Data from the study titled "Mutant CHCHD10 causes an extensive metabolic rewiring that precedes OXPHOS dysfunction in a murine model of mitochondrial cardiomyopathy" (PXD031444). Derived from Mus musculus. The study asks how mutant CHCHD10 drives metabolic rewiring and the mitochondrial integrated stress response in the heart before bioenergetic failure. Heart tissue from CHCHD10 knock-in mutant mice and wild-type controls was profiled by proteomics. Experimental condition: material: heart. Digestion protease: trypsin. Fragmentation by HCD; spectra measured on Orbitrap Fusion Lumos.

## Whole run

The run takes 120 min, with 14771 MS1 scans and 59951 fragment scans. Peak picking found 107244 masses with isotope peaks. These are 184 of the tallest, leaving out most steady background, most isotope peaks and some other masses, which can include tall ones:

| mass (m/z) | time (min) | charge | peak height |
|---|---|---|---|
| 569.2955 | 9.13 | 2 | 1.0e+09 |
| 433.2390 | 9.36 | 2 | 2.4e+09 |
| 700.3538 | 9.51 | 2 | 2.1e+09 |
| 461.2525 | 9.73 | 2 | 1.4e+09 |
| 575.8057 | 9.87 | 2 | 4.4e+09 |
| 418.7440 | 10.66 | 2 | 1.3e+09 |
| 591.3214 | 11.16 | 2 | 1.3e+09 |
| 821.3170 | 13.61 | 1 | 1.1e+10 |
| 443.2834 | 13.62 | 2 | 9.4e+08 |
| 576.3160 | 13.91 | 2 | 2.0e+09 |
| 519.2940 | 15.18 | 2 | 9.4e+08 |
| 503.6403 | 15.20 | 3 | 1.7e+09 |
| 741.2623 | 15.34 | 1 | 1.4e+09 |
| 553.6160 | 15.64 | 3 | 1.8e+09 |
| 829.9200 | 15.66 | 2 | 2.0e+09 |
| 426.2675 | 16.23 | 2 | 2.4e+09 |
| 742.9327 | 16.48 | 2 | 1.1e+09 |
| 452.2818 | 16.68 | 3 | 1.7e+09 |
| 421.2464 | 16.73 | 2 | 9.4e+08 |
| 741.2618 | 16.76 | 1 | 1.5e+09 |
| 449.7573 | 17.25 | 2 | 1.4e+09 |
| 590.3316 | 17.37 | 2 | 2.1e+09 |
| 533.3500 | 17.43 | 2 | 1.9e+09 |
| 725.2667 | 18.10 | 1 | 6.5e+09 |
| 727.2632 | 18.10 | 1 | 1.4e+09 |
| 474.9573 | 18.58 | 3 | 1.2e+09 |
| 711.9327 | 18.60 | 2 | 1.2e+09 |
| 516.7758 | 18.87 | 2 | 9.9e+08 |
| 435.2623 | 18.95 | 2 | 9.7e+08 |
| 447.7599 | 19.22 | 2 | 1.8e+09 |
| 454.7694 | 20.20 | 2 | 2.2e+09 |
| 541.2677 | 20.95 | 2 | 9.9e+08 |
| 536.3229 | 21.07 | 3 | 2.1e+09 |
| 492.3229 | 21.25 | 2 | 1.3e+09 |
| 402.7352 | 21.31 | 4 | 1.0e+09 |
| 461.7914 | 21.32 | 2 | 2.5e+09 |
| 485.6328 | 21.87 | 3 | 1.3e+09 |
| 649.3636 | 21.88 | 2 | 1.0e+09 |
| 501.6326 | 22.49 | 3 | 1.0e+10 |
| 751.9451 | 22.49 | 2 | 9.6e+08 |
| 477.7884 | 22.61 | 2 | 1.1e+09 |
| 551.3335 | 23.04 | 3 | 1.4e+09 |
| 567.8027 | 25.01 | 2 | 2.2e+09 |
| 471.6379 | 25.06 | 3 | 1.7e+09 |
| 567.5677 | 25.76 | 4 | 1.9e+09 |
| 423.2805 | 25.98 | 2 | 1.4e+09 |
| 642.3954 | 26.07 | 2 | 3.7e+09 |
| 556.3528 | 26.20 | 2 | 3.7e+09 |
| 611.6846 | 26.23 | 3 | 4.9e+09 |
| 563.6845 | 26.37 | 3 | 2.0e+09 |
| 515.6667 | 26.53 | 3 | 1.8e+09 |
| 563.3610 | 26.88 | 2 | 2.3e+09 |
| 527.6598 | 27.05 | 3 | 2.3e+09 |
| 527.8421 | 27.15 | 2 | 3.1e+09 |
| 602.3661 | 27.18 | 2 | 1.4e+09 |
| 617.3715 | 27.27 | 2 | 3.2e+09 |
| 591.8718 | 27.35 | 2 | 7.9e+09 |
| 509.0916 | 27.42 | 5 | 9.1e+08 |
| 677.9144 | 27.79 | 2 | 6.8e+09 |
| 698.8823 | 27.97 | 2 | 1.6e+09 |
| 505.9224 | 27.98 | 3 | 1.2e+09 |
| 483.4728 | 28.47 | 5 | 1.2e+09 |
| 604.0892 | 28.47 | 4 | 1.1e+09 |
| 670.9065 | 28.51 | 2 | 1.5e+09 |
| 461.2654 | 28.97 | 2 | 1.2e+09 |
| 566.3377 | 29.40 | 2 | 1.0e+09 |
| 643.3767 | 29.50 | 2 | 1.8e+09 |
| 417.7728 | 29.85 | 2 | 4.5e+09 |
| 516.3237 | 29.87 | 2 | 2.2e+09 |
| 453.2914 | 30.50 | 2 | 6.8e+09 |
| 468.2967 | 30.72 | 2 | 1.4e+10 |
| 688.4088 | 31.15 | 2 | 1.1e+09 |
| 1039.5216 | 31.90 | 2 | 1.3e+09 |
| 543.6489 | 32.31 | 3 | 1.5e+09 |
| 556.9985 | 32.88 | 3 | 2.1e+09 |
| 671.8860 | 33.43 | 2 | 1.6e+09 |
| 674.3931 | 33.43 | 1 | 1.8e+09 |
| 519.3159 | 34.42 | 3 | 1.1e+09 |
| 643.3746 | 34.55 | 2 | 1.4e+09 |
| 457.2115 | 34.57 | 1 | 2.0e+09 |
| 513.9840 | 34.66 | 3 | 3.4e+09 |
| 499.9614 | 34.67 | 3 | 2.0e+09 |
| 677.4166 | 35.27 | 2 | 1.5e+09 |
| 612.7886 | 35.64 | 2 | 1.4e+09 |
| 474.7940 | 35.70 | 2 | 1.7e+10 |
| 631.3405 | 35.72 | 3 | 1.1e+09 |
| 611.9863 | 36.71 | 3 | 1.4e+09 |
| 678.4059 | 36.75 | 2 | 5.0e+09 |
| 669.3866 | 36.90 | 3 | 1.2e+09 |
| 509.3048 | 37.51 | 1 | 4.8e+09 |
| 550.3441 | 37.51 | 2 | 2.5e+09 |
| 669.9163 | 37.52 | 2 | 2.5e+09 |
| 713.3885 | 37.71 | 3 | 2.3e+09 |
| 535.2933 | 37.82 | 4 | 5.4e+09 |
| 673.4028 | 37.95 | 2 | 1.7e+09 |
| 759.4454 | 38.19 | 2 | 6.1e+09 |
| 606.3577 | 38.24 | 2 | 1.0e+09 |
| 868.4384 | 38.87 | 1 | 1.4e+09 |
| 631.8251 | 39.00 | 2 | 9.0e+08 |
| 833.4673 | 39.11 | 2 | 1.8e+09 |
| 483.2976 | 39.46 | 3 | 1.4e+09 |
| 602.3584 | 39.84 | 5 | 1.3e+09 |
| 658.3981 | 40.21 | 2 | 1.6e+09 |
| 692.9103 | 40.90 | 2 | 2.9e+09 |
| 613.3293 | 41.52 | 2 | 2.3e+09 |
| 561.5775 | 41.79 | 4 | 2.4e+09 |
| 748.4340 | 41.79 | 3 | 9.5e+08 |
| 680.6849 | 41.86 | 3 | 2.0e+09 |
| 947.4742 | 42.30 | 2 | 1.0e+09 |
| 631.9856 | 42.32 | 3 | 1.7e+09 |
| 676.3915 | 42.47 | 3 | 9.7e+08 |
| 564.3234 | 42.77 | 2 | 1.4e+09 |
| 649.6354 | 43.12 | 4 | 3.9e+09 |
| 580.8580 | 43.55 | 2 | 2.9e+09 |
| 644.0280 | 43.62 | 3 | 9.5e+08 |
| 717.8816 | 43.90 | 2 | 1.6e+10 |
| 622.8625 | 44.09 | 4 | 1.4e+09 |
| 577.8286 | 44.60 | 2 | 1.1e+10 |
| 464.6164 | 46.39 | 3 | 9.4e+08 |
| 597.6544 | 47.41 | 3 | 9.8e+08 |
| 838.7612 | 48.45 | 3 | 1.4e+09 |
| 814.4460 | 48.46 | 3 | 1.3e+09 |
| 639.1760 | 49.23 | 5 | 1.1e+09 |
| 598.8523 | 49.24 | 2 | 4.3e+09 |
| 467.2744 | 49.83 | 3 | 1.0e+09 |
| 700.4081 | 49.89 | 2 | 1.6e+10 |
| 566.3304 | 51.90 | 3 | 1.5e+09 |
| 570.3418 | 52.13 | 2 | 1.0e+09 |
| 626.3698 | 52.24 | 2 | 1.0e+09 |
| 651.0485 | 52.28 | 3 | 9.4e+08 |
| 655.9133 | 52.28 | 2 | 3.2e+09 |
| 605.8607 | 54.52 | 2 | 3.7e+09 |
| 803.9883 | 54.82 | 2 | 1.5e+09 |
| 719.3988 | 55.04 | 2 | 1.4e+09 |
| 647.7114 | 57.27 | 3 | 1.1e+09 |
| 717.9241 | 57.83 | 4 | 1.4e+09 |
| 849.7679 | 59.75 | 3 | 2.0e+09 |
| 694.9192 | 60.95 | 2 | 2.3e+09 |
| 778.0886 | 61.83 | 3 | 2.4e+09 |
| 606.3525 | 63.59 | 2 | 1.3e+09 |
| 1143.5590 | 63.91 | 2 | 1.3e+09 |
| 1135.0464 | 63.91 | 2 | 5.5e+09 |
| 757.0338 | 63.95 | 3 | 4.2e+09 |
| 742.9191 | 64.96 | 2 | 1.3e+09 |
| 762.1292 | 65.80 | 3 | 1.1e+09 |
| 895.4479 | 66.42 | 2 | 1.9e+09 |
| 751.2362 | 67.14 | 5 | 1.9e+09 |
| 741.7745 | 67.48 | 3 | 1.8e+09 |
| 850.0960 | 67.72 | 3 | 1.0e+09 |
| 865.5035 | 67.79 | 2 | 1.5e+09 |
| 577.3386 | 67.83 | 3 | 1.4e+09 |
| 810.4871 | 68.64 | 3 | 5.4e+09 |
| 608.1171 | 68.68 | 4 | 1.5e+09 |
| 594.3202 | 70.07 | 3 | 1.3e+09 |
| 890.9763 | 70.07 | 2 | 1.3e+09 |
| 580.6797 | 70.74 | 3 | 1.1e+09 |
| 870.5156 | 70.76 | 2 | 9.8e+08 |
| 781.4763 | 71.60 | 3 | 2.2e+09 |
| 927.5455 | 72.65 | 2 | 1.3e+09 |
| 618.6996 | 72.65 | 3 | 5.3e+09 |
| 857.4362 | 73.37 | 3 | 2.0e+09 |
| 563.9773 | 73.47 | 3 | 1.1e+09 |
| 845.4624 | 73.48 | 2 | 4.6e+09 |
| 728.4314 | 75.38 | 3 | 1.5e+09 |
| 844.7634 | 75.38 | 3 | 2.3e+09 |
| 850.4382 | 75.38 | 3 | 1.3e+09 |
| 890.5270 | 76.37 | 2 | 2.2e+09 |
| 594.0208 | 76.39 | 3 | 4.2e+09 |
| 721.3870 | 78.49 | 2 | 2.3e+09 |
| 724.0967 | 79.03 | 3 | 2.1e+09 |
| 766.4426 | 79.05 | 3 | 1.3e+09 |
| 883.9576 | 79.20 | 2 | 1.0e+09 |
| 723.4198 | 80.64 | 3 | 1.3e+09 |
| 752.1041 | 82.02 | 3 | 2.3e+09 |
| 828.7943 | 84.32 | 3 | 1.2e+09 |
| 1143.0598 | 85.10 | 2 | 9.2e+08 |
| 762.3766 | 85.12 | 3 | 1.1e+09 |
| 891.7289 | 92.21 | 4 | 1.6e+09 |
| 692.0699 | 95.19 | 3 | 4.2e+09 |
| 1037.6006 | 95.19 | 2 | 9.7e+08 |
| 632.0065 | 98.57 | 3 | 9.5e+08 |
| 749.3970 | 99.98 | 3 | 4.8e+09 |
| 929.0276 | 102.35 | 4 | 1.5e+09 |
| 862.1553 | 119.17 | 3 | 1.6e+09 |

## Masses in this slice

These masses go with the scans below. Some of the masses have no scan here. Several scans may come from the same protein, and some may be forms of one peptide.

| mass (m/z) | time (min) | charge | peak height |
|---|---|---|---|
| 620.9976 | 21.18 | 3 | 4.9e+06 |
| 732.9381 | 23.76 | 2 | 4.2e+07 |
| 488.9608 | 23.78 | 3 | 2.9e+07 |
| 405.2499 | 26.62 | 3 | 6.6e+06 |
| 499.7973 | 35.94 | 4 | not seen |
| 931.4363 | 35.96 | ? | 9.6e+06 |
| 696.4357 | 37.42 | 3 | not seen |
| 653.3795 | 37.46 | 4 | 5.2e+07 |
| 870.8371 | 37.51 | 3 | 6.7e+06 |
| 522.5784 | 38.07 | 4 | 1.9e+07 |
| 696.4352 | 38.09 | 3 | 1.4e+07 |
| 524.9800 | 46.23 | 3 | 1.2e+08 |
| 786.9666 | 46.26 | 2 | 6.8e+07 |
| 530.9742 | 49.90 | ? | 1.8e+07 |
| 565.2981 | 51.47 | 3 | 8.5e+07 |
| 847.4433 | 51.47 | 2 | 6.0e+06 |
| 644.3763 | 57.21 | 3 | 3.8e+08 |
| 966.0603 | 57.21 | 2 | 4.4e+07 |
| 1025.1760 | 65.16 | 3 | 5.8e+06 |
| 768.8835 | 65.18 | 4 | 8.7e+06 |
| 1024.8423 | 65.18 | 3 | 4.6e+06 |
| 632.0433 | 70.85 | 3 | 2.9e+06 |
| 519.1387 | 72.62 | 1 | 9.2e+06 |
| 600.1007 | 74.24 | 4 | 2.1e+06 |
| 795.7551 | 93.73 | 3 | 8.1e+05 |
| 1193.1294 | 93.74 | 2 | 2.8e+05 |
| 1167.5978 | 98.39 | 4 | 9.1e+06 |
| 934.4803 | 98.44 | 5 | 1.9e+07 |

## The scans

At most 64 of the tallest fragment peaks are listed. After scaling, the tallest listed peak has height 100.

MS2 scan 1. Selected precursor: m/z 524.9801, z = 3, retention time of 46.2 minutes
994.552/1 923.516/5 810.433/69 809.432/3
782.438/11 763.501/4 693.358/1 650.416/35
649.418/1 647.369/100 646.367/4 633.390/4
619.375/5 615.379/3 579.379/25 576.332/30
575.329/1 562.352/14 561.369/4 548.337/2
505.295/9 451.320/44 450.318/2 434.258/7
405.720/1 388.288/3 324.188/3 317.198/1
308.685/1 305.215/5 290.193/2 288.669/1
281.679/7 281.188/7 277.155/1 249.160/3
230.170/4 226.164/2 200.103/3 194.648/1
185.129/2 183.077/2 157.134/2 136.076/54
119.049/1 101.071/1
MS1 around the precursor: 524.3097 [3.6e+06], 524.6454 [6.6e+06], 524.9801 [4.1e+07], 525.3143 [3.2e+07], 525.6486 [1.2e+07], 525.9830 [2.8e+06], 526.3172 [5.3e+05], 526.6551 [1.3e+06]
Explained peaks:
b4+: 647.369
b5+: 810.433
imm. Y: 136.076
y1+: 451.320
y3+: 650.416
b3+: 576.332
y2+: 579.379
y2-NH3+: 562.352
a5+: 782.438
b2+: 505.295
b1+: 434.258
y2-NH3++: 281.679
intact tag: 305.215
a4+: 619.375
b6+: 923.516
y4+: 763.501
y3-NH3+: 633.390
y2-H2O+: 561.369
int. YI-CO: 249.160
int. AQ: 200.103
y1++: 226.164
int. IA: 185.129
int. IA-CO: 157.134
a3+: 548.337
y2++: 290.193
b7+: 994.552
int. YI: 277.155
imm. Q: 101.071
y3-NH3++: 317.198
Leading candidate: (+304.21)-EAAAYIAQK(+304.21) [confident, 99%]
Protein: Myomesin-1 (Myom1, Q62234)

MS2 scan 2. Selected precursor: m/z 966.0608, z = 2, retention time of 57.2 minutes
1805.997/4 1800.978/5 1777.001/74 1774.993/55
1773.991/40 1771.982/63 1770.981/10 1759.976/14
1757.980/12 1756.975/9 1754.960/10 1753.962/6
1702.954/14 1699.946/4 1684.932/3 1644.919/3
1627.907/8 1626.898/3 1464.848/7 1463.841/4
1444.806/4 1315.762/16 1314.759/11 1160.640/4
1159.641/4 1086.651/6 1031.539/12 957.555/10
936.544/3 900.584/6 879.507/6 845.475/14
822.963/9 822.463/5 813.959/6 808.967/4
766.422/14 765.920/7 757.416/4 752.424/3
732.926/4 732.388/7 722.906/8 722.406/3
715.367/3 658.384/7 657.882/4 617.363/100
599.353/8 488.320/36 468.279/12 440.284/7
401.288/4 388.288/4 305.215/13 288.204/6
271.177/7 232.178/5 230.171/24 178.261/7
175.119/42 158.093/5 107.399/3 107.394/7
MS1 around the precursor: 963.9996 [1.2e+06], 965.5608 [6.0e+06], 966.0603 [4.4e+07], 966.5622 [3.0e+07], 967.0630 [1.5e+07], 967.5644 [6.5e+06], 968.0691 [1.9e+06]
Explained peaks:
y5+: 617.363
y1+: 175.119
y4+: 488.320
b6+ isotope: 1315.762
y7+: 845.475
intact tag: 305.215
b1+: 468.279
y9+: 1031.539
b6+: 1314.759
precursor-NH3++: 957.555
b9++ isotope: 822.963
y5-H2O+: 599.353
y2-NH3+: 271.177
b8++: 765.920
y6+: 732.388
a1+: 440.284
b2+: 900.584
y2+: 288.204
b4+: 1086.651
y1-NH3+: 158.093
b9++: 822.463
b6++: 657.882
y3+: 401.288
y10+: 1463.841
b7++: 722.406
y6-NH3+: 715.367
b9-NH3+: 1626.898
Leading candidate: (+304.21)-YK(+304.21)GELDESLLR [confident, 99%]
Protein: Myomesin-1 (Myom1, Q62234)

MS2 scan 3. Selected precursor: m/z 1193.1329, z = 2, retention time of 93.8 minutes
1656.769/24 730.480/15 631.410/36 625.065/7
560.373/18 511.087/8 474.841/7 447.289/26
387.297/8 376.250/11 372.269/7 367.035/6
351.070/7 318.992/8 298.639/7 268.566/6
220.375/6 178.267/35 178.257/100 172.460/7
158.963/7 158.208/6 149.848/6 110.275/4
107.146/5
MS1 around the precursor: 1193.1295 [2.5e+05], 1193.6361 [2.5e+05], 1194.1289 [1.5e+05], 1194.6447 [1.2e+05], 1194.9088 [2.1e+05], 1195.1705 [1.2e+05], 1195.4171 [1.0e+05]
Explained peaks:
b4+: 631.410
b2+: 447.289
b3+: 560.373
b5+: 730.480
b1+: 376.250
Leading candidate: (+304.21)-AAIAVPSAPYDITC(+57.02)LESFR [fairly confident, 90%]
Protein: a variant or close relative of Myomesin-1 (Myom1, Q62234)

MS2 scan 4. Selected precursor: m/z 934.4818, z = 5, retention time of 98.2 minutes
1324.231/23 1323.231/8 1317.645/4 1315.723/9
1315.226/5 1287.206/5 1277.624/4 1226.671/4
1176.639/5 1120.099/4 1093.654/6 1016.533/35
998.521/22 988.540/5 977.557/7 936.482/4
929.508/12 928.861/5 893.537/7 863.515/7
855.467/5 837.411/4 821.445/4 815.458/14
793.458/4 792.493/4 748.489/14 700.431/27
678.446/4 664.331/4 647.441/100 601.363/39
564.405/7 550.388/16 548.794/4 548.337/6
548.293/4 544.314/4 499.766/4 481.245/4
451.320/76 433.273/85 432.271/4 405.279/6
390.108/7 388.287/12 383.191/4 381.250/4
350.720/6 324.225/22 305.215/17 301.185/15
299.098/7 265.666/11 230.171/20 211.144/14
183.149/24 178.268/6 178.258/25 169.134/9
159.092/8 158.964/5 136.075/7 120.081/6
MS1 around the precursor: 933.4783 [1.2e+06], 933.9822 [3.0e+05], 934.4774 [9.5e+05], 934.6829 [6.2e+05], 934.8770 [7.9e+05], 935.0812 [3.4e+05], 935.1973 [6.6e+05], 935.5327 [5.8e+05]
Explained peaks:
y3+: 647.441
b1+: 433.273
y1+: 451.320
b3+: 601.363
b8+: 1016.533
b4+: 700.431
int. PI-CO: 183.149
y3++: 324.225
b8-H2O+: 998.521
intact tag: 305.215
y2+: 550.388
b5+: 815.458
y4+: 748.489
int. PI: 211.144
b7+: 929.508
imm. W: 159.092
y5+: 863.515
y6+: 977.557
imm. Y: 136.075
int. C(+57.02)ND: 390.108
imm. F: 120.081
a1+: 405.279
int. DK(+304.21): 548.337
a8+: 988.540
int. PILG: 381.250
int. PILGY: 544.314
int. PAVD: 383.191
b10+: 1226.671
int. DK(+304.21)C(+57.02)E: 837.411
int. LGYF: 481.245
Leading candidate: (+304.21)-QPAVDGGSPILGYFIDK(+304.21)C(+57.02)EVGTDTWSQC(+57.02)NDTPVK(+304.21) as its M+1 isotope [fairly confident, 90%]
Protein: Myomesin-1 (Myom1, Q62234)

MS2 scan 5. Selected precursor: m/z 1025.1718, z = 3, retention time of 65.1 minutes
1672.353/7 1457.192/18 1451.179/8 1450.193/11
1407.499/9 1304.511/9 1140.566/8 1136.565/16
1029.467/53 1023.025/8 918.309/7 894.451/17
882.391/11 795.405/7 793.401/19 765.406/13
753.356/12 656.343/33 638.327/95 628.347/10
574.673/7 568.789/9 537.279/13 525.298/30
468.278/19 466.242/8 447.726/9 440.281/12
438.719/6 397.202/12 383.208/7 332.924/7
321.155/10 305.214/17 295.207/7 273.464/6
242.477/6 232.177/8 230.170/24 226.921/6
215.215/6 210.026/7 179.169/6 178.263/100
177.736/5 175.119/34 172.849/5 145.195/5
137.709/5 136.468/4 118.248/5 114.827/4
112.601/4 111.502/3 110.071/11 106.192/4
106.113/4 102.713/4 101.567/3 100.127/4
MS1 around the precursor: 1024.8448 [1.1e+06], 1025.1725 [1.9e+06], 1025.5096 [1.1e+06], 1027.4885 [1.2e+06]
Explained peaks:
y5+: 638.327
y8+: 1029.467
y1+: 175.119
b3+: 656.343
b2+: 525.298
b4+: 793.401
b1+: 468.278
b5+: 894.451
intact tag: 305.214
b7+: 1136.565
a4+: 765.406
y4+: 537.279
y6+: 753.356
b4++: 397.202
a1+: 440.281
imm. H: 110.071
y7+: 882.391
y2-NH3+: 321.155
a3+: 628.347
y10+: 1304.511
b7++: 568.789
b5++: 447.726
y16++: 1140.566
y3+: 466.242
int. SK(+304.21)C(+57.02)D: 795.405
b5-H2O++: 438.719
Leading candidate: (+304.21)-YGMHTLEISK(+304.21)C(+57.02)DFEDTAQYR as its M+1 isotope [confident, 99%]
Protein: Myomesin-1 (Myom1, Q62234)

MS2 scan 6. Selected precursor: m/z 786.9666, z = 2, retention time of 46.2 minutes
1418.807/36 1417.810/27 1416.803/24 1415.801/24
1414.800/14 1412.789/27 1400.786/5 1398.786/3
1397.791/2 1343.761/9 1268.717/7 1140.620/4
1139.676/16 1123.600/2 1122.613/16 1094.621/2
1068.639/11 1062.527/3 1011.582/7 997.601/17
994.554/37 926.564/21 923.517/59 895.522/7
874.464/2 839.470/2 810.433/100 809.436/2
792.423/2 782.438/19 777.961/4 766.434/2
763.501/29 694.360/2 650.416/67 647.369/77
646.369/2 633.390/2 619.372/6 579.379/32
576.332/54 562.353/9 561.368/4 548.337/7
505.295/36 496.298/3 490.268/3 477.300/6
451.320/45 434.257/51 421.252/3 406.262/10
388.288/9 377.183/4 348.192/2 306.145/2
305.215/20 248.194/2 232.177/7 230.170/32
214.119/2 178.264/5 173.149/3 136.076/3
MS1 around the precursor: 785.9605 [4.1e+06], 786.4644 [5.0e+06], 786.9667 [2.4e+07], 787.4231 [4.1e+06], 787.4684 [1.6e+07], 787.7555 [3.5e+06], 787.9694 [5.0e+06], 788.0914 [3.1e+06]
The same neutral mass as scan 1, in a different charge state and at about the same time. The peaks in common include scan 1's b4+, b5+, b6+, b7+, y1+, y2+, y3+ and y4+.
Explained peaks:
b5+: 810.433
b4+: 647.369
y3+: 650.416
b6+: 923.517
b3+: 576.332
b1+: 434.257
y1+: 451.320
b7+: 994.554
b2+: 505.295
y2+: 579.379
y4+: 763.501
y5+: 926.564
intact tag: 305.215
a5+: 782.438
y6+: 997.601
y8+: 1139.676
b8+: 1122.613
y7+: 1068.639
a1+: 406.262
y2-NH3+: 562.353
a3+: 548.337
a6+: 895.522
a4+: 619.372
a2+: 477.300
precursor-H2O++: 777.961
y2-H2O+: 561.368
int. AAAY: 377.183
imm. Y: 136.076
b5-H2O+: 792.423
int. AYI: 348.192
a8+: 1094.621
int. AAY: 306.145
y3-NH3+: 633.390
int. AAA: 214.119
Leading candidate: (+304.21)-EAAAYIAQK(+304.21) [confident, 99%]
Protein: Myomesin-1 (Myom1, Q62234)

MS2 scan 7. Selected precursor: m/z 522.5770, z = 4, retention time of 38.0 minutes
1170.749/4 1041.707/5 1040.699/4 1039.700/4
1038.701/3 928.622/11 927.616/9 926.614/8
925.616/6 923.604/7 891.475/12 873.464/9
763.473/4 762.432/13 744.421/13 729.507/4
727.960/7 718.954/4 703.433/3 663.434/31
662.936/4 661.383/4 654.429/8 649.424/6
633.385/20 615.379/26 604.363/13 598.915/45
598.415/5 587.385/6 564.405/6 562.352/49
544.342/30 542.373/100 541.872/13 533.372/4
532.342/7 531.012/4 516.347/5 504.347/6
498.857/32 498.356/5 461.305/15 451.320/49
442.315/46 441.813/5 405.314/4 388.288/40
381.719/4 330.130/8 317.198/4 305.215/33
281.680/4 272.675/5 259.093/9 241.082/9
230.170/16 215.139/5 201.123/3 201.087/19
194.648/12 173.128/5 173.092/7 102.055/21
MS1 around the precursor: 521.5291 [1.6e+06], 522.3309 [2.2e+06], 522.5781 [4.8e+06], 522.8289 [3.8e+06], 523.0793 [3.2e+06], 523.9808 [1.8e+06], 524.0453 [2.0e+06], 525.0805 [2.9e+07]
Explained peaks:
y4++: 542.373
y1+: 451.320
b2+: 562.352
y2++: 442.315
y5++: 598.915
intact tag: 305.215
y3++: 498.857
y6++: 663.434
b2-H2O+: 544.342
b3-H2O+: 615.379
a1+: 102.055
b3+: 633.385
int. AE: 201.087
b4-H2O+: 744.421
b4+: 762.432
b5+: 891.475
b5-H2O+: 873.464
int. EE: 259.093
int. EE-H2O: 241.082
y6-H2O++: 654.429
int. AEE: 330.130
int. AE-CO: 173.092
y7++: 727.960
int. K(+304.21)A: 504.347
int. LS-CO: 173.128
b2-H2O++: 272.675
y4-H2O++: 533.372
b2++: 281.680
b3++: 317.198
y7-H2O++: 718.954
y8++: 763.473
b4++: 381.719
int. LS: 201.123
Leading candidate: EK(+304.21)AEELSLK(+304.21)K(+304.21) [confident, 99%]
Protein: Myomesin-1 (Myom1, Q62234)

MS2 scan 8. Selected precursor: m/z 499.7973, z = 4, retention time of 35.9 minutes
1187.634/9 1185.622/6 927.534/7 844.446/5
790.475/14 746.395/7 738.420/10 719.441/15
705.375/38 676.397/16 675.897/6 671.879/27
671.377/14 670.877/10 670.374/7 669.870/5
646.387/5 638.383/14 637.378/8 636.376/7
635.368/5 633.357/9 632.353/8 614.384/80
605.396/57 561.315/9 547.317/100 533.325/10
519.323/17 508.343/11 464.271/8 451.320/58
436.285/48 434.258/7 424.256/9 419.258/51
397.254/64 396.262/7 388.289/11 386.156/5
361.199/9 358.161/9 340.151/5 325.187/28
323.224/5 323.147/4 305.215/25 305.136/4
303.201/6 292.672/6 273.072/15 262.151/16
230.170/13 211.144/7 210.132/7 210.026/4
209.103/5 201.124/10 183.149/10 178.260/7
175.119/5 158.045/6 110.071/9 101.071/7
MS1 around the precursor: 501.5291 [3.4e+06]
Explained peaks:
b2+: 547.317
y1+: 451.320
y3+: 605.396
b1+: 419.258
int. QVP: 325.187
intact tag: 305.215
a2+: 519.323
y4+: 719.441
y5+: 790.475
y2+: 508.343
int. PINVH: 561.315
imm. H: 110.071
int. VPIN: 424.256
int. PINVHA: 632.353
y6++: 464.271
imm. Q: 101.071
y6+: 927.534
y3++: 303.201
y10++: 675.897
b3+: 646.387
int. HAN: 323.147
Leading candidate: (+304.21)-NQVPINVHANPGK(+304.21) [confident, 99%]
Protein: Myomesin-1 (Myom1, Q62234)

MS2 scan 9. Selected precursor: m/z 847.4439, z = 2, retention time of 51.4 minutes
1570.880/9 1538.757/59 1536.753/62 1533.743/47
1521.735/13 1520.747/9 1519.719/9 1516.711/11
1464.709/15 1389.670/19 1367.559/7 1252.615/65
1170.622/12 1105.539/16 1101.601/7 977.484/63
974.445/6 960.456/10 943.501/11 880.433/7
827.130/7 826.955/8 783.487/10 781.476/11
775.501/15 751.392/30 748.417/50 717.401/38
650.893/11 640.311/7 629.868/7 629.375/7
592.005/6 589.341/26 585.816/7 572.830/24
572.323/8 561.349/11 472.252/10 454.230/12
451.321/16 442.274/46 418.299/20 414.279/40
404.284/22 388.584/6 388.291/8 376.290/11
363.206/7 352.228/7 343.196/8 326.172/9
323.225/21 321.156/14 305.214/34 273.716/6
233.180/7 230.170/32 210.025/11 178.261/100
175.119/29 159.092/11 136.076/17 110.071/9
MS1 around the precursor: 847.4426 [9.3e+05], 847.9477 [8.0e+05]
Explained peaks:
y9+: 1252.615
y7+: 977.484
b1+: 442.274
a1+: 414.279
b3+: 717.401
intact tag: 305.214
y5+: 751.392
y1+: 175.119
b2+: 589.341
imm. Y: 136.076
y8+: 1105.539
y2-NH3+: 321.156
b7+: 1170.622
int. QPEV: 454.230
b5+: 943.501
a2+: 561.349
imm. W: 159.092
y7-NH3+: 960.456
b5++: 472.252
imm. H: 110.071
int. PEV: 326.172
y6+: 880.433
b7++: 585.816
int. PEVQW: 640.311
Leading candidate: (+304.21)-HFQPEVQWYR [confident, 99%]
Protein: Myomesin-1 (Myom1, Q62234)

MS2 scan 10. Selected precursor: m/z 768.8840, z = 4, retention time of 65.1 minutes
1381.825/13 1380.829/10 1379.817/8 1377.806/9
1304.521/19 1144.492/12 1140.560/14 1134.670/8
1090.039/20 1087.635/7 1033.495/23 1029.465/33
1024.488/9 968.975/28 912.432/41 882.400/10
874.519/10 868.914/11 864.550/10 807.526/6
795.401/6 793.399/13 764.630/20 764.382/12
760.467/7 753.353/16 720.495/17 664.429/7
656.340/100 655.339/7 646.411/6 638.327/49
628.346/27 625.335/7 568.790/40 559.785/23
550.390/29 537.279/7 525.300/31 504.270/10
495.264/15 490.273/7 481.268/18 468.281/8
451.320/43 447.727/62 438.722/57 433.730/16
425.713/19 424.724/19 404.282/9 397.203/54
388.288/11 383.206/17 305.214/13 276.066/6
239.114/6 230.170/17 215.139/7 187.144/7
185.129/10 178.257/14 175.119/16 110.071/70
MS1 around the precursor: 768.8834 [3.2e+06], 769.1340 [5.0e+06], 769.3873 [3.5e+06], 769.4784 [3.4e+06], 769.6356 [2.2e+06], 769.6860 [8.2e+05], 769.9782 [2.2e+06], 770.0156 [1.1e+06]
Explained peaks:
b3+: 656.340
imm. H: 110.071
b5++: 447.727
b5-H2O++: 438.722
b4++: 397.203
y5+: 638.327
y12++: 912.432
b7++: 568.790
y8+: 1029.465
b2+: 525.300
y13++: 968.975
a3+: 628.346
y14++: 1033.495
b7-H2O++: 559.785
precursor-NH3++++: 764.630
y15++: 1090.039
y10+: 1304.521
y1+: 175.119
y6+: 753.353
b6-H2O++: 495.264
y16++: 1140.560
b4+: 793.399
intact tag: 305.214
precursor-H2O++++: 764.382
y9+: 1144.492
y11++: 868.914
b6++: 504.270
y7+: 882.400
y14-H2O++: 1024.488
b1+: 468.281
int. TL-CO: 187.144
y4+: 537.279
b8++: 625.335
int. TL: 215.139
int. C(+57.02)D: 276.066
int. HT: 239.114
int. SK(+304.21)C(+57.02)D: 795.401
Leading candidate: (+304.21)-YGMHTLEISK(+304.21)C(+57.02)DFEDTAQYR [confident, 99%]
Protein: Myomesin-1 (Myom1, Q62234)

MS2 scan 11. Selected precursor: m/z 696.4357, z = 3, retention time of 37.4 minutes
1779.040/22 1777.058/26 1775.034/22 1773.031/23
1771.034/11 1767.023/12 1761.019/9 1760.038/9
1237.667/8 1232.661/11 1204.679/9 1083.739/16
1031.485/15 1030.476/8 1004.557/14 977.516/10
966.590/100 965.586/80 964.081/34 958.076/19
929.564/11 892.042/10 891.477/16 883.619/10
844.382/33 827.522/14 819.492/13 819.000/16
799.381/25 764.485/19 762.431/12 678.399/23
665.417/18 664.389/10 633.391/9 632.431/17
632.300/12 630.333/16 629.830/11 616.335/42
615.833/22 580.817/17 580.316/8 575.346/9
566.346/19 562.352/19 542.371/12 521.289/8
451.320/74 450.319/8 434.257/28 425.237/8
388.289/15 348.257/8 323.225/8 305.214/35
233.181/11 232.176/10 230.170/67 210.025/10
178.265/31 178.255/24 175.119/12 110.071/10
Same neutral mass as scan 7, at another charge. Recurring here: that scan's b2+, b3+, b4+, b5+, y1+ and y4++.
Explained peaks:
y1+: 451.320
intact tag: 305.214
b2+: 562.352
y4+: 1083.739
b9++: 819.000
b5+: 891.477
b6+: 1004.557
y4++: 542.371
b4+: 762.431
y2+: 883.619
b8+: 1204.679
b3+: 633.391
Leading candidate: EK(+304.21)AEELSLK(+304.21)K(+304.21) [confident, 98%]
Protein: Myomesin-1 (Myom1, Q62234)

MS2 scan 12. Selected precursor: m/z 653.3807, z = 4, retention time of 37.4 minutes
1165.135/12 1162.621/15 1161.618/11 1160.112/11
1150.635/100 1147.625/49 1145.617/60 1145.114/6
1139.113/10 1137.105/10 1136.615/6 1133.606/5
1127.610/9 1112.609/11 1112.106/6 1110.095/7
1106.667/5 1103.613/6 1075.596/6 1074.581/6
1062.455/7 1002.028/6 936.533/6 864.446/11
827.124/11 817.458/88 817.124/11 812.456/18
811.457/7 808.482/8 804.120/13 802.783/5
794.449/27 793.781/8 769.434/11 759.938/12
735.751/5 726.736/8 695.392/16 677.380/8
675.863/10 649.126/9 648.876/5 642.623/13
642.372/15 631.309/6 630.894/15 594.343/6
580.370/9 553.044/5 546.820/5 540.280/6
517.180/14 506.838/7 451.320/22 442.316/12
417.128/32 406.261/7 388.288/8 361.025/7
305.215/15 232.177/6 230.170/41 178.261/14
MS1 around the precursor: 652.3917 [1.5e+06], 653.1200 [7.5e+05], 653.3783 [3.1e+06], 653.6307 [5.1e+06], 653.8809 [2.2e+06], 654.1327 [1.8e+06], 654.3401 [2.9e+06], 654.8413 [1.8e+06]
Explained peaks:
y1+: 451.320
b4+: 695.392
y5++: 630.894
intact tag: 305.215
y7++: 759.938
y2++: 442.316
b12++: 864.446
b9++: 675.863
y4++: 580.370
precursor-NH3++++: 649.126
b5+: 808.482
b4-H2O+: 677.380
b1+: 406.261
y3++: 506.838
b7-NH3+: 1075.596
b3+: 594.343
b6+: 936.533
b7++: 546.820
y13+++: 735.751
precursor-H2O++++: 648.876
Leading candidate: (+304.21)-TTSTLQREETFEK(+304.21)K(+304.21) [confident, 99%]
Protein: Myomesin-1 (Myom1, Q62234)

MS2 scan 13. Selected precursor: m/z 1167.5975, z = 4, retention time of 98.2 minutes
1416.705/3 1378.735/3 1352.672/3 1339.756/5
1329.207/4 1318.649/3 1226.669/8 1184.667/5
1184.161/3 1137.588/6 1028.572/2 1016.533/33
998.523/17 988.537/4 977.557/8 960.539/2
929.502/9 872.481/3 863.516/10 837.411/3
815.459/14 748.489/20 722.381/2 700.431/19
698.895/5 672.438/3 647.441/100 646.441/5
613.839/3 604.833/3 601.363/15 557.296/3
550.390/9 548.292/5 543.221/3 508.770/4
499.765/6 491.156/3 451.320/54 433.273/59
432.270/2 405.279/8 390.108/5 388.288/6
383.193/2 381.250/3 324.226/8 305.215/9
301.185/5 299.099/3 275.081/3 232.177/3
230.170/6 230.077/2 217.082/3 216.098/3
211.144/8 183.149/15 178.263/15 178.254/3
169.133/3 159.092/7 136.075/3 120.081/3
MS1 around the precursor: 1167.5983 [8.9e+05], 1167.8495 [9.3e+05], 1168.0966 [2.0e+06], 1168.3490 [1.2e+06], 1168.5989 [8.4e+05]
Explained peaks:
y3+: 647.441
b1+: 433.273
y1+: 451.320
b8+: 1016.533
y4+: 748.489
b4+: 700.431
b8-H2O+: 998.523
b3+: 601.363
int. PI-CO: 183.149
b5+: 815.459
y5+: 863.516
intact tag: 305.215
y2+: 550.390
b7+: 929.502
b10+: 1226.669
y3++: 324.226
a1+: 405.279
y6+: 977.557
int. PI: 211.144
imm. W: 159.092
y7+: 1137.588
b17++ isotope: 1184.667
int. C(+57.02)ND: 390.108
b11+: 1339.756
a8+: 988.537
int. C(+57.02)NDT: 491.156
y9+: 1352.672
imm. Y: 136.075
b17++: 1184.161
int. SQ: 216.098
int. PILG: 381.250
int. DK(+304.21)C(+57.02)E: 837.411
int. TD: 217.082
b6+: 872.481
a4+: 672.438
int. C(+57.02)N: 275.081
imm. F: 120.081
int. ND: 230.077
int. PAVD: 383.193
int. K(+304.21)C(+57.02)E: 722.381
y6-NH3+: 960.539
Leading candidate: (+304.21)-QPAVDGGSPILGYFIDK(+304.21)C(+57.02)EVGTDTWSQC(+57.02)NDTPVK(+304.21) [confident, 99%]
Protein: Myomesin-1 (Myom1, Q62234)

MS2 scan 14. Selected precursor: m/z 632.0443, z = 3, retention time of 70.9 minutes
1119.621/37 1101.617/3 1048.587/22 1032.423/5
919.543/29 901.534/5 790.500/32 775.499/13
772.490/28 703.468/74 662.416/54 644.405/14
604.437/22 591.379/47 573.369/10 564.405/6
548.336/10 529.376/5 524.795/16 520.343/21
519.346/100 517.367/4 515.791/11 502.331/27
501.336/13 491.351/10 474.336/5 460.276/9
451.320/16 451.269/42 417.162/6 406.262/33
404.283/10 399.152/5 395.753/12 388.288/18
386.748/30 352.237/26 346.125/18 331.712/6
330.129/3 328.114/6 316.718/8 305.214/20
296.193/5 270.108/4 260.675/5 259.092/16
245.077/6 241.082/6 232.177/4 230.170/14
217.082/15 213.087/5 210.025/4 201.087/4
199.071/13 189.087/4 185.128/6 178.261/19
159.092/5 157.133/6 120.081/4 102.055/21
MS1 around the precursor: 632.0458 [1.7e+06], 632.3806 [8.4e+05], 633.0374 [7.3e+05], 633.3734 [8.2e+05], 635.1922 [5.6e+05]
Explained peaks:
b2+: 519.346
b4+: 703.468
y4+: 662.416
y3+: 591.379
b8+: 1119.621
b1+: 406.262
b5+: 790.500
b6+: 919.543
b5-H2O+: 772.490
y2-H2O+: 502.331
b7+: 1048.587
a3+: 604.437
imm. E: 102.055
y2+: 520.343
intact tag: 305.214
int. SEE: 346.125
int. EE: 259.092
y1+: 451.320
int. SE: 217.082
y4-H2O+: 644.405
int. SE-H2O: 199.071
b2-H2O+: 501.336
y5+: 775.499
y3-H2O+: 573.369
a2+: 491.351
int. ASEE: 417.162
int. LA: 185.128
int. LA-CO: 157.133
int. EE-H2O: 241.082
y4++: 331.712
int. SEE-H2O: 328.114
y3++: 296.193
b6-H2O+: 901.534
y2++: 260.675
int. EA: 201.087
int. SE-CO: 189.087
b8-H2O+: 1101.617
int. EEA: 330.129
Leading candidate: (+304.21)-TLLASEEAIAAS(-18.01)K(+304.21) [fairly confident, 90%]
Protein: Myomesin-1 (Myom1, Q62234)

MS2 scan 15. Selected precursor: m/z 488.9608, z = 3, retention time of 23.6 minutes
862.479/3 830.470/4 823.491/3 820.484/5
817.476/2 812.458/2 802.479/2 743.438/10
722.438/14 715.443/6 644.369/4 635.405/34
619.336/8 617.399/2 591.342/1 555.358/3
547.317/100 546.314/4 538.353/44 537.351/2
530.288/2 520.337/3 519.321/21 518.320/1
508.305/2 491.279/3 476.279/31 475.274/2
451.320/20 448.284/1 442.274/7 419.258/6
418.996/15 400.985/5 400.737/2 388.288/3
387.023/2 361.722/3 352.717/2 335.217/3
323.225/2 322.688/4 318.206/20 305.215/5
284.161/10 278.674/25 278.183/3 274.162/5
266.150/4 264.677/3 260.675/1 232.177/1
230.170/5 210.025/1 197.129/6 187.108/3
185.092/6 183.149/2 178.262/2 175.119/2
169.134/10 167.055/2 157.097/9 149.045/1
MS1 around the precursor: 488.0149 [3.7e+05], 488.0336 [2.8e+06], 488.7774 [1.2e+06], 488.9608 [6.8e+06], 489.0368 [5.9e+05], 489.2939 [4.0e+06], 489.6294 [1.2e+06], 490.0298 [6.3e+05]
Explained peaks:
b3+: 547.317
y2+: 538.353
y3+: 635.405
b2+: 476.279
a3+: 519.321
y1+: 451.320
y3++: 318.206
y4+: 722.438
int. PV-CO: 169.134
b5+: 743.438
int. PVS: 284.161
int. SP-CO: 157.097
int. SP: 185.092
a5+: 715.443
int. PV: 197.129
b1+: 419.258
intact tag: 305.215
b6+: 830.470
b4+: 644.369
int. PVS-H2O: 266.150
y2-H2O+: 520.337
int. VS: 187.108
y4++: 361.722
b6-H2O+: 812.458
b3-NH3+: 530.288
a6+: 802.479
y4-H2O++: 352.717
y3-H2O+: 617.399
y2-H2O++: 260.675
a2+: 448.284
Leading candidate: (+304.21)-NGAPVSPSK(+304.21) [confident, 99%]
Protein: Myomesin-1 (Myom1, Q62234)

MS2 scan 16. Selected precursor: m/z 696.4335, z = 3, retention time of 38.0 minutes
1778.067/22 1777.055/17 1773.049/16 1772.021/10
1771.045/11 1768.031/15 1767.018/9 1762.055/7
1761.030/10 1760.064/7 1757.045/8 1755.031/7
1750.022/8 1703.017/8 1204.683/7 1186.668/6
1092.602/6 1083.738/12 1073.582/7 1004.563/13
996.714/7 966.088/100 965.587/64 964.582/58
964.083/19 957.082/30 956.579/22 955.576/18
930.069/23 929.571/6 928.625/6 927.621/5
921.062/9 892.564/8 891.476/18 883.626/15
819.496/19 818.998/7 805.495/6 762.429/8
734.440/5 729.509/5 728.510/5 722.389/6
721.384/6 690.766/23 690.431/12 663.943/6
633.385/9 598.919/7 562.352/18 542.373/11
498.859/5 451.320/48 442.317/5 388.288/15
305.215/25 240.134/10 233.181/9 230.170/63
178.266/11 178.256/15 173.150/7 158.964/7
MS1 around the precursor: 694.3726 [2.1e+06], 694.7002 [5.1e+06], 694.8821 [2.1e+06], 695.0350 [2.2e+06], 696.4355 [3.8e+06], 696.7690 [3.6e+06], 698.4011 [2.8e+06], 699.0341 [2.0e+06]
Same neutral mass as scan 7, in a different charge state and at about the same time. The peaks in common include scan 7's b3+, b4+, b5+, y1+, y2++, y3++, y4++ and y5++.
Explained peaks:
y1+: 451.320
intact tag: 305.215
precursor-NH3+++: 690.766
b5+: 891.476
b2+: 562.352
y2+: 883.626
b6+: 1004.563
y4+: 1083.738
precursor-H2O+++: 690.431
y4++: 542.373
b3+: 633.385
b4+: 762.429
b7-H2O+: 1073.582
y5++: 598.919
b9++: 818.998
y3+: 996.714
b8+: 1204.683
b8-H2O+: 1186.668
a4+: 734.440
y2++: 442.317
y3++: 498.859
Leading candidate: EK(+304.21)AEELSLK(+304.21)K(+304.21) [confident, 99%]
Protein: Myomesin-1 (Myom1, Q62234)

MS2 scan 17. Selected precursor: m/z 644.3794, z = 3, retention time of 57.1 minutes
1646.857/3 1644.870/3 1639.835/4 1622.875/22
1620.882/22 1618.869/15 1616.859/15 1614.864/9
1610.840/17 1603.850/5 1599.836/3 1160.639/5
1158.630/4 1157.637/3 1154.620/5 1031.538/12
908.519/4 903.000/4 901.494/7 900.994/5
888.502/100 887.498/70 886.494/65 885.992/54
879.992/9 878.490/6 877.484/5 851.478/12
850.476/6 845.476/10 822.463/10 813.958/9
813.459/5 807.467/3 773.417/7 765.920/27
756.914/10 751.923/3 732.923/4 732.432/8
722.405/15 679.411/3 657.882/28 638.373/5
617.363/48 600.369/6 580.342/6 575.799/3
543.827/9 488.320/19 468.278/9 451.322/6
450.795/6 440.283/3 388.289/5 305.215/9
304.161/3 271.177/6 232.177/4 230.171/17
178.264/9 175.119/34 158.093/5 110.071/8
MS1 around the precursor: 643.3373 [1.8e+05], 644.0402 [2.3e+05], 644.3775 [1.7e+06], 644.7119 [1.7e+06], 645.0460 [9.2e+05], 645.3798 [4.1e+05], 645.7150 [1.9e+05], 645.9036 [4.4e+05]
Same neutral mass as scan 2, in a different charge state and at about the same time. Recurring here: scan 2's b7++, b8++, b9++, y1+, y4+, y5+, y7+ and y9+.
Explained peaks:
y5+: 617.363
y1+: 175.119
b6++: 657.882
b8++: 765.920
y4+: 488.320
b7++: 722.405
y9+: 1031.538
b8-H2O++: 756.914
y7+: 845.476
b9++: 822.463
b4++: 543.827
intact tag: 305.215
b1+: 468.278
b9-H2O++ isotope: 813.958
y10++: 732.432
y2-NH3+: 271.177
b2++: 450.795
b5++: 600.369
precursor-H2O+++: 638.373
y1-NH3+: 158.093
b9-H2O++: 813.459
a1+: 440.283
Leading candidate: (+304.21)-YK(+304.21)GELDESLLR [fairly confident, 90%]
Protein: Myomesin-1 (Myom1, Q62234)

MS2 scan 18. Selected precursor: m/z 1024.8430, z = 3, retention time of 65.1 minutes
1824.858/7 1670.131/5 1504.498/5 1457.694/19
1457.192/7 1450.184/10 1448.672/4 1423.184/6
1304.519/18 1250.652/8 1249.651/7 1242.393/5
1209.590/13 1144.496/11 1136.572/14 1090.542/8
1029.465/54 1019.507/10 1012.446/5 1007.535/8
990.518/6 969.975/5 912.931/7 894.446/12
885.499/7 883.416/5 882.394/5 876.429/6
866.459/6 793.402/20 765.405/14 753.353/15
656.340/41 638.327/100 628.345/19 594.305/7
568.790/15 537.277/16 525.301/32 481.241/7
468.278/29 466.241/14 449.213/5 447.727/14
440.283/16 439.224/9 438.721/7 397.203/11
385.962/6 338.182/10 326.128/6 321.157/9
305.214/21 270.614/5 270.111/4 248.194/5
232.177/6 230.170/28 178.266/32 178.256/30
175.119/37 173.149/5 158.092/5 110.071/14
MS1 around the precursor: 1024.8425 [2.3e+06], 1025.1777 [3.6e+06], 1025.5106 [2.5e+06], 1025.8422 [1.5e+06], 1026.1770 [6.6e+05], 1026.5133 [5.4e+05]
The same neutral mass as scan 10, in a different charge state and at about the same time. The peaks in common include that scan's y1+, y4+, y5+, y6+, y7+, y8+, y9+ and y10+.
Explained peaks:
y5+: 638.327
y8+: 1029.465
b3+: 656.340
y1+: 175.119
b2+: 525.301
b1+: 468.278
intact tag: 305.214
b4+: 793.402
a3+: 628.345
y10+: 1304.519
a1+: 440.283
y4+: 537.277
y6+: 753.353
b7++: 568.790
b5++: 447.727
imm. H: 110.071
b7+: 1136.572
y3+: 466.241
a4+: 765.405
b15-NH3++: 1209.590
b5+: 894.446
b4++: 397.203
y9+: 1144.496
y2+: 338.182
y2-NH3+: 321.157
b6+: 1007.535
b8+ isotope: 1250.652
b5-H2O++: 438.721
int. HTLE: 481.241
b8+: 1249.651
b5-H2O+: 876.429
int. GMH: 326.128
y1-NH3+: 158.092
y3-NH3+: 449.213
y7+: 882.394
y8-NH3+: 1012.446
Leading candidate: (+304.21)-YGMHTLEISK(+304.21)C(+57.02)DFEDTAQYR [confident, 99%]
Protein: Myomesin-1 (Myom1, Q62234)

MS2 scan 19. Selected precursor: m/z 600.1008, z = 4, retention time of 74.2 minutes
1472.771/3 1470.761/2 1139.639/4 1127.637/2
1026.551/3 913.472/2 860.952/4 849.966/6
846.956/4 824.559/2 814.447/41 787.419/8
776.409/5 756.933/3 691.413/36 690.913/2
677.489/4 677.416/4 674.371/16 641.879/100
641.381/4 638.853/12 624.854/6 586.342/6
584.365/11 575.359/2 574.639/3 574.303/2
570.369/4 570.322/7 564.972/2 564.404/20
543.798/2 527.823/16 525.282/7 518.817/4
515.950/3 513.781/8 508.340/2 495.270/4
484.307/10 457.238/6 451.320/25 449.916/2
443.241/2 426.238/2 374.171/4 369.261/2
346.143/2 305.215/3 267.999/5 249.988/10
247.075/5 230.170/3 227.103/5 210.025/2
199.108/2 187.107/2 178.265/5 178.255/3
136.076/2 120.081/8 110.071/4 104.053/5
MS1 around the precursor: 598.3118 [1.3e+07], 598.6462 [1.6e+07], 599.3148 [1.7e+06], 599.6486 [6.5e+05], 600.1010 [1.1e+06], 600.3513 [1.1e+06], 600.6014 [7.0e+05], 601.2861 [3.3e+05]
Explained peaks:
y1+: 451.320
y2+: 564.404
b9++: 674.371
b8++: 638.853
b11++: 787.419
b6++: 513.781
imm. F: 120.081
b7++: 570.322
b11+++: 525.282
b5++: 457.238
b4+: 776.409
imm. H: 110.071
b12++: 860.952
int. PEF: 374.171
b7+: 1139.639
y9-H2O++: 677.416
y3+: 677.489
b6+: 1026.551
b12+++ isotope: 574.639
intact tag: 305.215
b5+: 913.472
b8+++: 426.238
b12+++: 574.303
b9+++: 449.916
y4+: 824.559
Leading candidate: (+304.21)-LNEDHLLHAPEFIIK(+304.21) [confident, 99%]
Protein: Myomesin-1 (Myom1, Q62234)

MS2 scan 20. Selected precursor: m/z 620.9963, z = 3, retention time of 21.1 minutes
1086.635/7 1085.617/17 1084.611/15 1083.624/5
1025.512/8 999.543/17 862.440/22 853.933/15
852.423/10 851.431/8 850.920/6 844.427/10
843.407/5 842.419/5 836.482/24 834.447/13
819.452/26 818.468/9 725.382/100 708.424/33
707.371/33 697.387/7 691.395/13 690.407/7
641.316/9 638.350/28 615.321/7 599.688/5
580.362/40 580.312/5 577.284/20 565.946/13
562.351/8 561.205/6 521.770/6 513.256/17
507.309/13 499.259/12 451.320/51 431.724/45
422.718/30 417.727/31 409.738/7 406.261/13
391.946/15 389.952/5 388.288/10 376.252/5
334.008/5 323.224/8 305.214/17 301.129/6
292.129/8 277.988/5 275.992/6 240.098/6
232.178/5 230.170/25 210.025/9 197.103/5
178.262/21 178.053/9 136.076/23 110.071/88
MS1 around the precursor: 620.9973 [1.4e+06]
Explained peaks:
b4+: 725.382
imm. H: 110.071
y1+: 451.320
b5++: 431.724
y2+: 580.362
b4-H2O+: 707.371
y3+: 708.424
b5-H2O++: 422.718
b3+: 638.350
y4-NH3+: 819.452
y4+: 836.482
imm. Y: 136.076
b5+: 862.440
b7++: 577.284
b6++: 513.256
y5+: 999.543
intact tag: 305.214
a5+: 834.447
b1+: 406.261
y3-NH3+: 691.395
b2+: 507.309
b5-H2O+: 844.427
b8++: 641.316
y4-H2O+: 818.468
int. YQ: 292.129
b6+: 1025.512
y2-H2O+: 562.351
y3-H2O+: 690.407
precursor-NH3+++: 615.321
y4-H2O++: 409.738
a4+: 697.387
int. HY: 301.129
Leading candidate: (+304.21)-TTMSHYQQEK(+304.21) [confident, 99%]
Protein: Myomesin-1 (Myom1, Q62234)

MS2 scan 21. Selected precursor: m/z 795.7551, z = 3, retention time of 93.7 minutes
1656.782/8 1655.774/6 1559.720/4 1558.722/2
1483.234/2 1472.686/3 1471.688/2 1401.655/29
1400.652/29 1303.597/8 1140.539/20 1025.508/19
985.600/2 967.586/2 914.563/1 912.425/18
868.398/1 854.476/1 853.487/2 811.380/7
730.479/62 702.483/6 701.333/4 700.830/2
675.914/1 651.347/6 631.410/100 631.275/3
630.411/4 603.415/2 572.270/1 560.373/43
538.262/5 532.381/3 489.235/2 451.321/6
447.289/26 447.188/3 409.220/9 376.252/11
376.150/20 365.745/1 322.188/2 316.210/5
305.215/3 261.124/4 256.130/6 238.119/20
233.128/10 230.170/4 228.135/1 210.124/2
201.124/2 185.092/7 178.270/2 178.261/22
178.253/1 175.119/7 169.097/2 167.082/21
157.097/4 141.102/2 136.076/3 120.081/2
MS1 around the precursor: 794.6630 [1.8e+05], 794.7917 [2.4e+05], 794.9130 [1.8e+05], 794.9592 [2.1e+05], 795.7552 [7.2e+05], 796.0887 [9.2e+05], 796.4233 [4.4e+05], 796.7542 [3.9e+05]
Same neutral mass as scan 3, at another charge and at about the same time. Recurring here: scan 3's b1+, b2+, b3+, b4+ and b5+.
Explained peaks:
b4+: 631.410
b5+: 730.479
b3+: 560.373
y11+ isotope: 1401.655
y11+: 1400.652
b2+: 447.289
int. PS-H2O: 167.082
y9+: 1140.539
int. PSA-H2O: 238.119
int. PYD: 376.150
y8+: 1025.508
y7+: 912.425
b1+: 376.252
y3+: 409.220
y14+ isotope: 1656.782
y10+: 1303.597
y6+: 811.380
int. PS: 185.092
y1+: 175.119
y14+: 1655.774
int. PSA: 256.130
y5+: 651.347
a5+: 702.483
y4+: 538.262
y4-NH3++: 261.124
int. PS-CO: 157.097
y11++ isotope: 701.333
y13+ isotope: 1559.720
imm. Y: 136.076
intact tag: 305.215
a3+: 532.381
int. PSAPYD: 631.275
y12+ isotope: 1472.686
int. APYD: 447.188
y11++: 700.830
imm. F: 120.081
a4+: 603.415
y13+: 1558.722
y2+: 322.188
int. AP: 169.097
y12+: 1471.688
b8-H2O+: 967.586
int. PYDI: 489.235
int. AP-CO: 141.102
b8+: 985.600
b7+: 914.563
Leading candidate: (+304.21)-AAIAVPSAPYDITC(+57.02)LESFR [confident, 99%]
Protein: a variant or close relative of Myomesin-1 (Myom1, Q62234)

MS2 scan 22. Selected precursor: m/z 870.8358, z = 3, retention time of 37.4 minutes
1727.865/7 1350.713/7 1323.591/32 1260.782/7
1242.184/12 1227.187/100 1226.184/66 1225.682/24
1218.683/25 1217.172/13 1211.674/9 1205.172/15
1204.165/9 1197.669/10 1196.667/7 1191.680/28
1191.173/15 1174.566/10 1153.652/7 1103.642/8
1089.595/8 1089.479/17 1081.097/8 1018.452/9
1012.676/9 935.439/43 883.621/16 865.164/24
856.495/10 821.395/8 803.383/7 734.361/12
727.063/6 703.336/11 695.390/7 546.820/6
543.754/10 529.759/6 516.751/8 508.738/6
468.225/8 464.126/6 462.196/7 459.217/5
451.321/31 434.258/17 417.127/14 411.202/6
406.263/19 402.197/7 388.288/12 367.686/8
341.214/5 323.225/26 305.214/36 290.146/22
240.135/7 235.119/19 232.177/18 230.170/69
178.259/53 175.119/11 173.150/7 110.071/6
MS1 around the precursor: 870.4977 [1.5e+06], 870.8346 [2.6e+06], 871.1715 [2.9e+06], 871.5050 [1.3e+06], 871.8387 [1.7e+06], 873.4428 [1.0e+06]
The same neutral mass as scan 12, at another charge and at about the same time. Recurring here: scan 12's b1+, b4+, b7++ and y1+.
Explained peaks:
intact tag: 305.214
y1+: 451.321
precursor-NH3+++: 865.164
b1+: 406.263
y2+: 883.621
y3+: 1012.676
b4+: 695.390
b12+: 1727.865
b9+: 1350.713
y5+: 1260.782
b7++: 546.820
Leading candidate: (+304.21)-TTSTLQREETFEK(+304.21)K(+304.21) [fairly confident, 90%]
Protein: Myomesin-1 (Myom1, Q62234)

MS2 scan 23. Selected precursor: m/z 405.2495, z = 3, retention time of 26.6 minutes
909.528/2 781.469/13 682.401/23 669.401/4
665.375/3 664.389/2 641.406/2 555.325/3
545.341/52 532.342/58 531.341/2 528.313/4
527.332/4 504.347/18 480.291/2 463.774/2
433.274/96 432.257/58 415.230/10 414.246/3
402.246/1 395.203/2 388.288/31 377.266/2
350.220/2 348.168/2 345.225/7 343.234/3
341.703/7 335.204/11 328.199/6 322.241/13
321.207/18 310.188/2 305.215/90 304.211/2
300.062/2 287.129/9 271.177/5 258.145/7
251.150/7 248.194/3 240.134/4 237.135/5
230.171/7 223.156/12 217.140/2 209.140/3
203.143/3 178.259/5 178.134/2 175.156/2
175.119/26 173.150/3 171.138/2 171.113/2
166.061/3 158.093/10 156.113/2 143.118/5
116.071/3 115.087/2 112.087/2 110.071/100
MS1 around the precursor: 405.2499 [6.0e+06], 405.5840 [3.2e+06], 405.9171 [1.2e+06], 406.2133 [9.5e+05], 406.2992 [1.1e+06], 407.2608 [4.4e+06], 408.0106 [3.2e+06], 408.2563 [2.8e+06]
Explained peaks:
imm. H: 110.071
b1+: 433.274
intact tag: 305.215
b2+: 532.342
y4+: 432.257
y5+: 545.341
y1+: 175.119
y6+: 682.401
a2+: 504.347
y7+: 781.469
int. HI-CO: 223.156
b3++: 335.204
y4-NH3+: 415.230
y1-NH3+: 158.093
int. ISG: 258.145
y6++: 341.703
y3+: 345.225
int. HI: 251.150
y3-NH3+: 328.199
int. VH: 237.135
y2-NH3+: 271.177
int. GI-CO: 143.118
y5-H2O+: 527.332
int. ISG-H2O: 240.134
b3+: 669.401
y5-NH3+: 528.313
int. VH-CO: 209.140
y4-H2O+: 414.246
y6-NH3+: 665.375
a3+: 641.406
int. HISG: 395.203
imm. R-NH3: 112.087
int. VHI: 350.220
int. GI: 171.113
b6++: 463.774
y6-H2O+: 664.389
Leading candidate: (+304.21)-QVHISGIR [confident, 99%]
Protein: Myomesin-1 (Myom1, Q62234)

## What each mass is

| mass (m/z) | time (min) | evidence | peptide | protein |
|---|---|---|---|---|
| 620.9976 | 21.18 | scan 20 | (+304.21)-TTMSHYQQEK(+304.21) | Myom1 |
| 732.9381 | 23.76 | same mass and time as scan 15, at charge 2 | (+304.21)-NGAPVSPSK(+304.21) | Myom1 |
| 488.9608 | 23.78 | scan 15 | (+304.21)-NGAPVSPSK(+304.21) | Myom1 |
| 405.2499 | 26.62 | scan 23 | (+304.21)-QVHISGIR | Myom1 |
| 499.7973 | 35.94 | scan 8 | (+304.21)-NQVPINVHANPGK(+304.21) | Myom1 |
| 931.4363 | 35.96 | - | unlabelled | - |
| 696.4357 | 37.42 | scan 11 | EK(+304.21)AEELSLK(+304.21)K(+304.21) | Myom1 |
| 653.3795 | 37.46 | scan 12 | (+304.21)-TTSTLQREETFEK(+304.21)K(+304.21) | Myom1 |
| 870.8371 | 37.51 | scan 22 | (+304.21)-TTSTLQREETFEK(+304.21)K(+304.21) | Myom1 |
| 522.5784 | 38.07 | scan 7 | EK(+304.21)AEELSLK(+304.21)K(+304.21) | Myom1 |
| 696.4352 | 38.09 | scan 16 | EK(+304.21)AEELSLK(+304.21)K(+304.21) | Myom1 |
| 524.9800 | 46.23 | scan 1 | (+304.21)-EAAAYIAQK(+304.21) | Myom1 |
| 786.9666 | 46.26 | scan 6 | (+304.21)-EAAAYIAQK(+304.21) | Myom1 |
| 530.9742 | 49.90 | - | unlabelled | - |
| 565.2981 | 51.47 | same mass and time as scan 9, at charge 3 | (+304.21)-HFQPEVQWYR | Myom1 |
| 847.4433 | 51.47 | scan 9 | (+304.21)-HFQPEVQWYR | Myom1 |
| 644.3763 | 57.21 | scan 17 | (+304.21)-YK(+304.21)GELDESLLR | Myom1 |
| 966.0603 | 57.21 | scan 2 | (+304.21)-YK(+304.21)GELDESLLR | Myom1 |
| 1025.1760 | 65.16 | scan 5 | (+304.21)-YGMHTLEISK(+304.21)C(+57.02)DFEDTAQYR as its M+1 isotope | Myom1 |
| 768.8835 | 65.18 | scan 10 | (+304.21)-YGMHTLEISK(+304.21)C(+57.02)DFEDTAQYR | Myom1 |
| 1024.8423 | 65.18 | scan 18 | (+304.21)-YGMHTLEISK(+304.21)C(+57.02)DFEDTAQYR | Myom1 |
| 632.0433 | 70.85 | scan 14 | (+304.21)-TLLASEEAIAAS(-18.01)K(+304.21) | Myom1 |
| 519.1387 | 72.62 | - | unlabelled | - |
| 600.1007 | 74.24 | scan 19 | (+304.21)-LNEDHLLHAPEFIIK(+304.21) | Myom1 |
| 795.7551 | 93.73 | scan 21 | (+304.21)-AAIAVPSAPYDITC(+57.02)LESFR | a variant or close relative of Myom1 |
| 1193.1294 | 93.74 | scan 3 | (+304.21)-AAIAVPSAPYDITC(+57.02)LESFR | a variant or close relative of Myom1 |
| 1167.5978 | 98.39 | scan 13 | (+304.21)-QPAVDGGSPILGYFIDK(+304.21)C(+57.02)EVGTDTWSQC(+57.02)NDTPVK(+304.21) | Myom1 |
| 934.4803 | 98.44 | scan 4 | (+304.21)-QPAVDGGSPILGYFIDK(+304.21)C(+57.02)EVGTDTWSQC(+57.02)NDTPVK(+304.21) as its M+1 isotope | Myom1 |

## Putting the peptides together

- Scans 1, 2, 3, 4, 5, 6, 7, 8, 9, 10, 11, 12, 13, 14, 15, 16, 17, 18, 19, 20, 21, 22 and 23: 14 peptides of Myomesin-1 (Myom1, Q62234) or of its close relatives.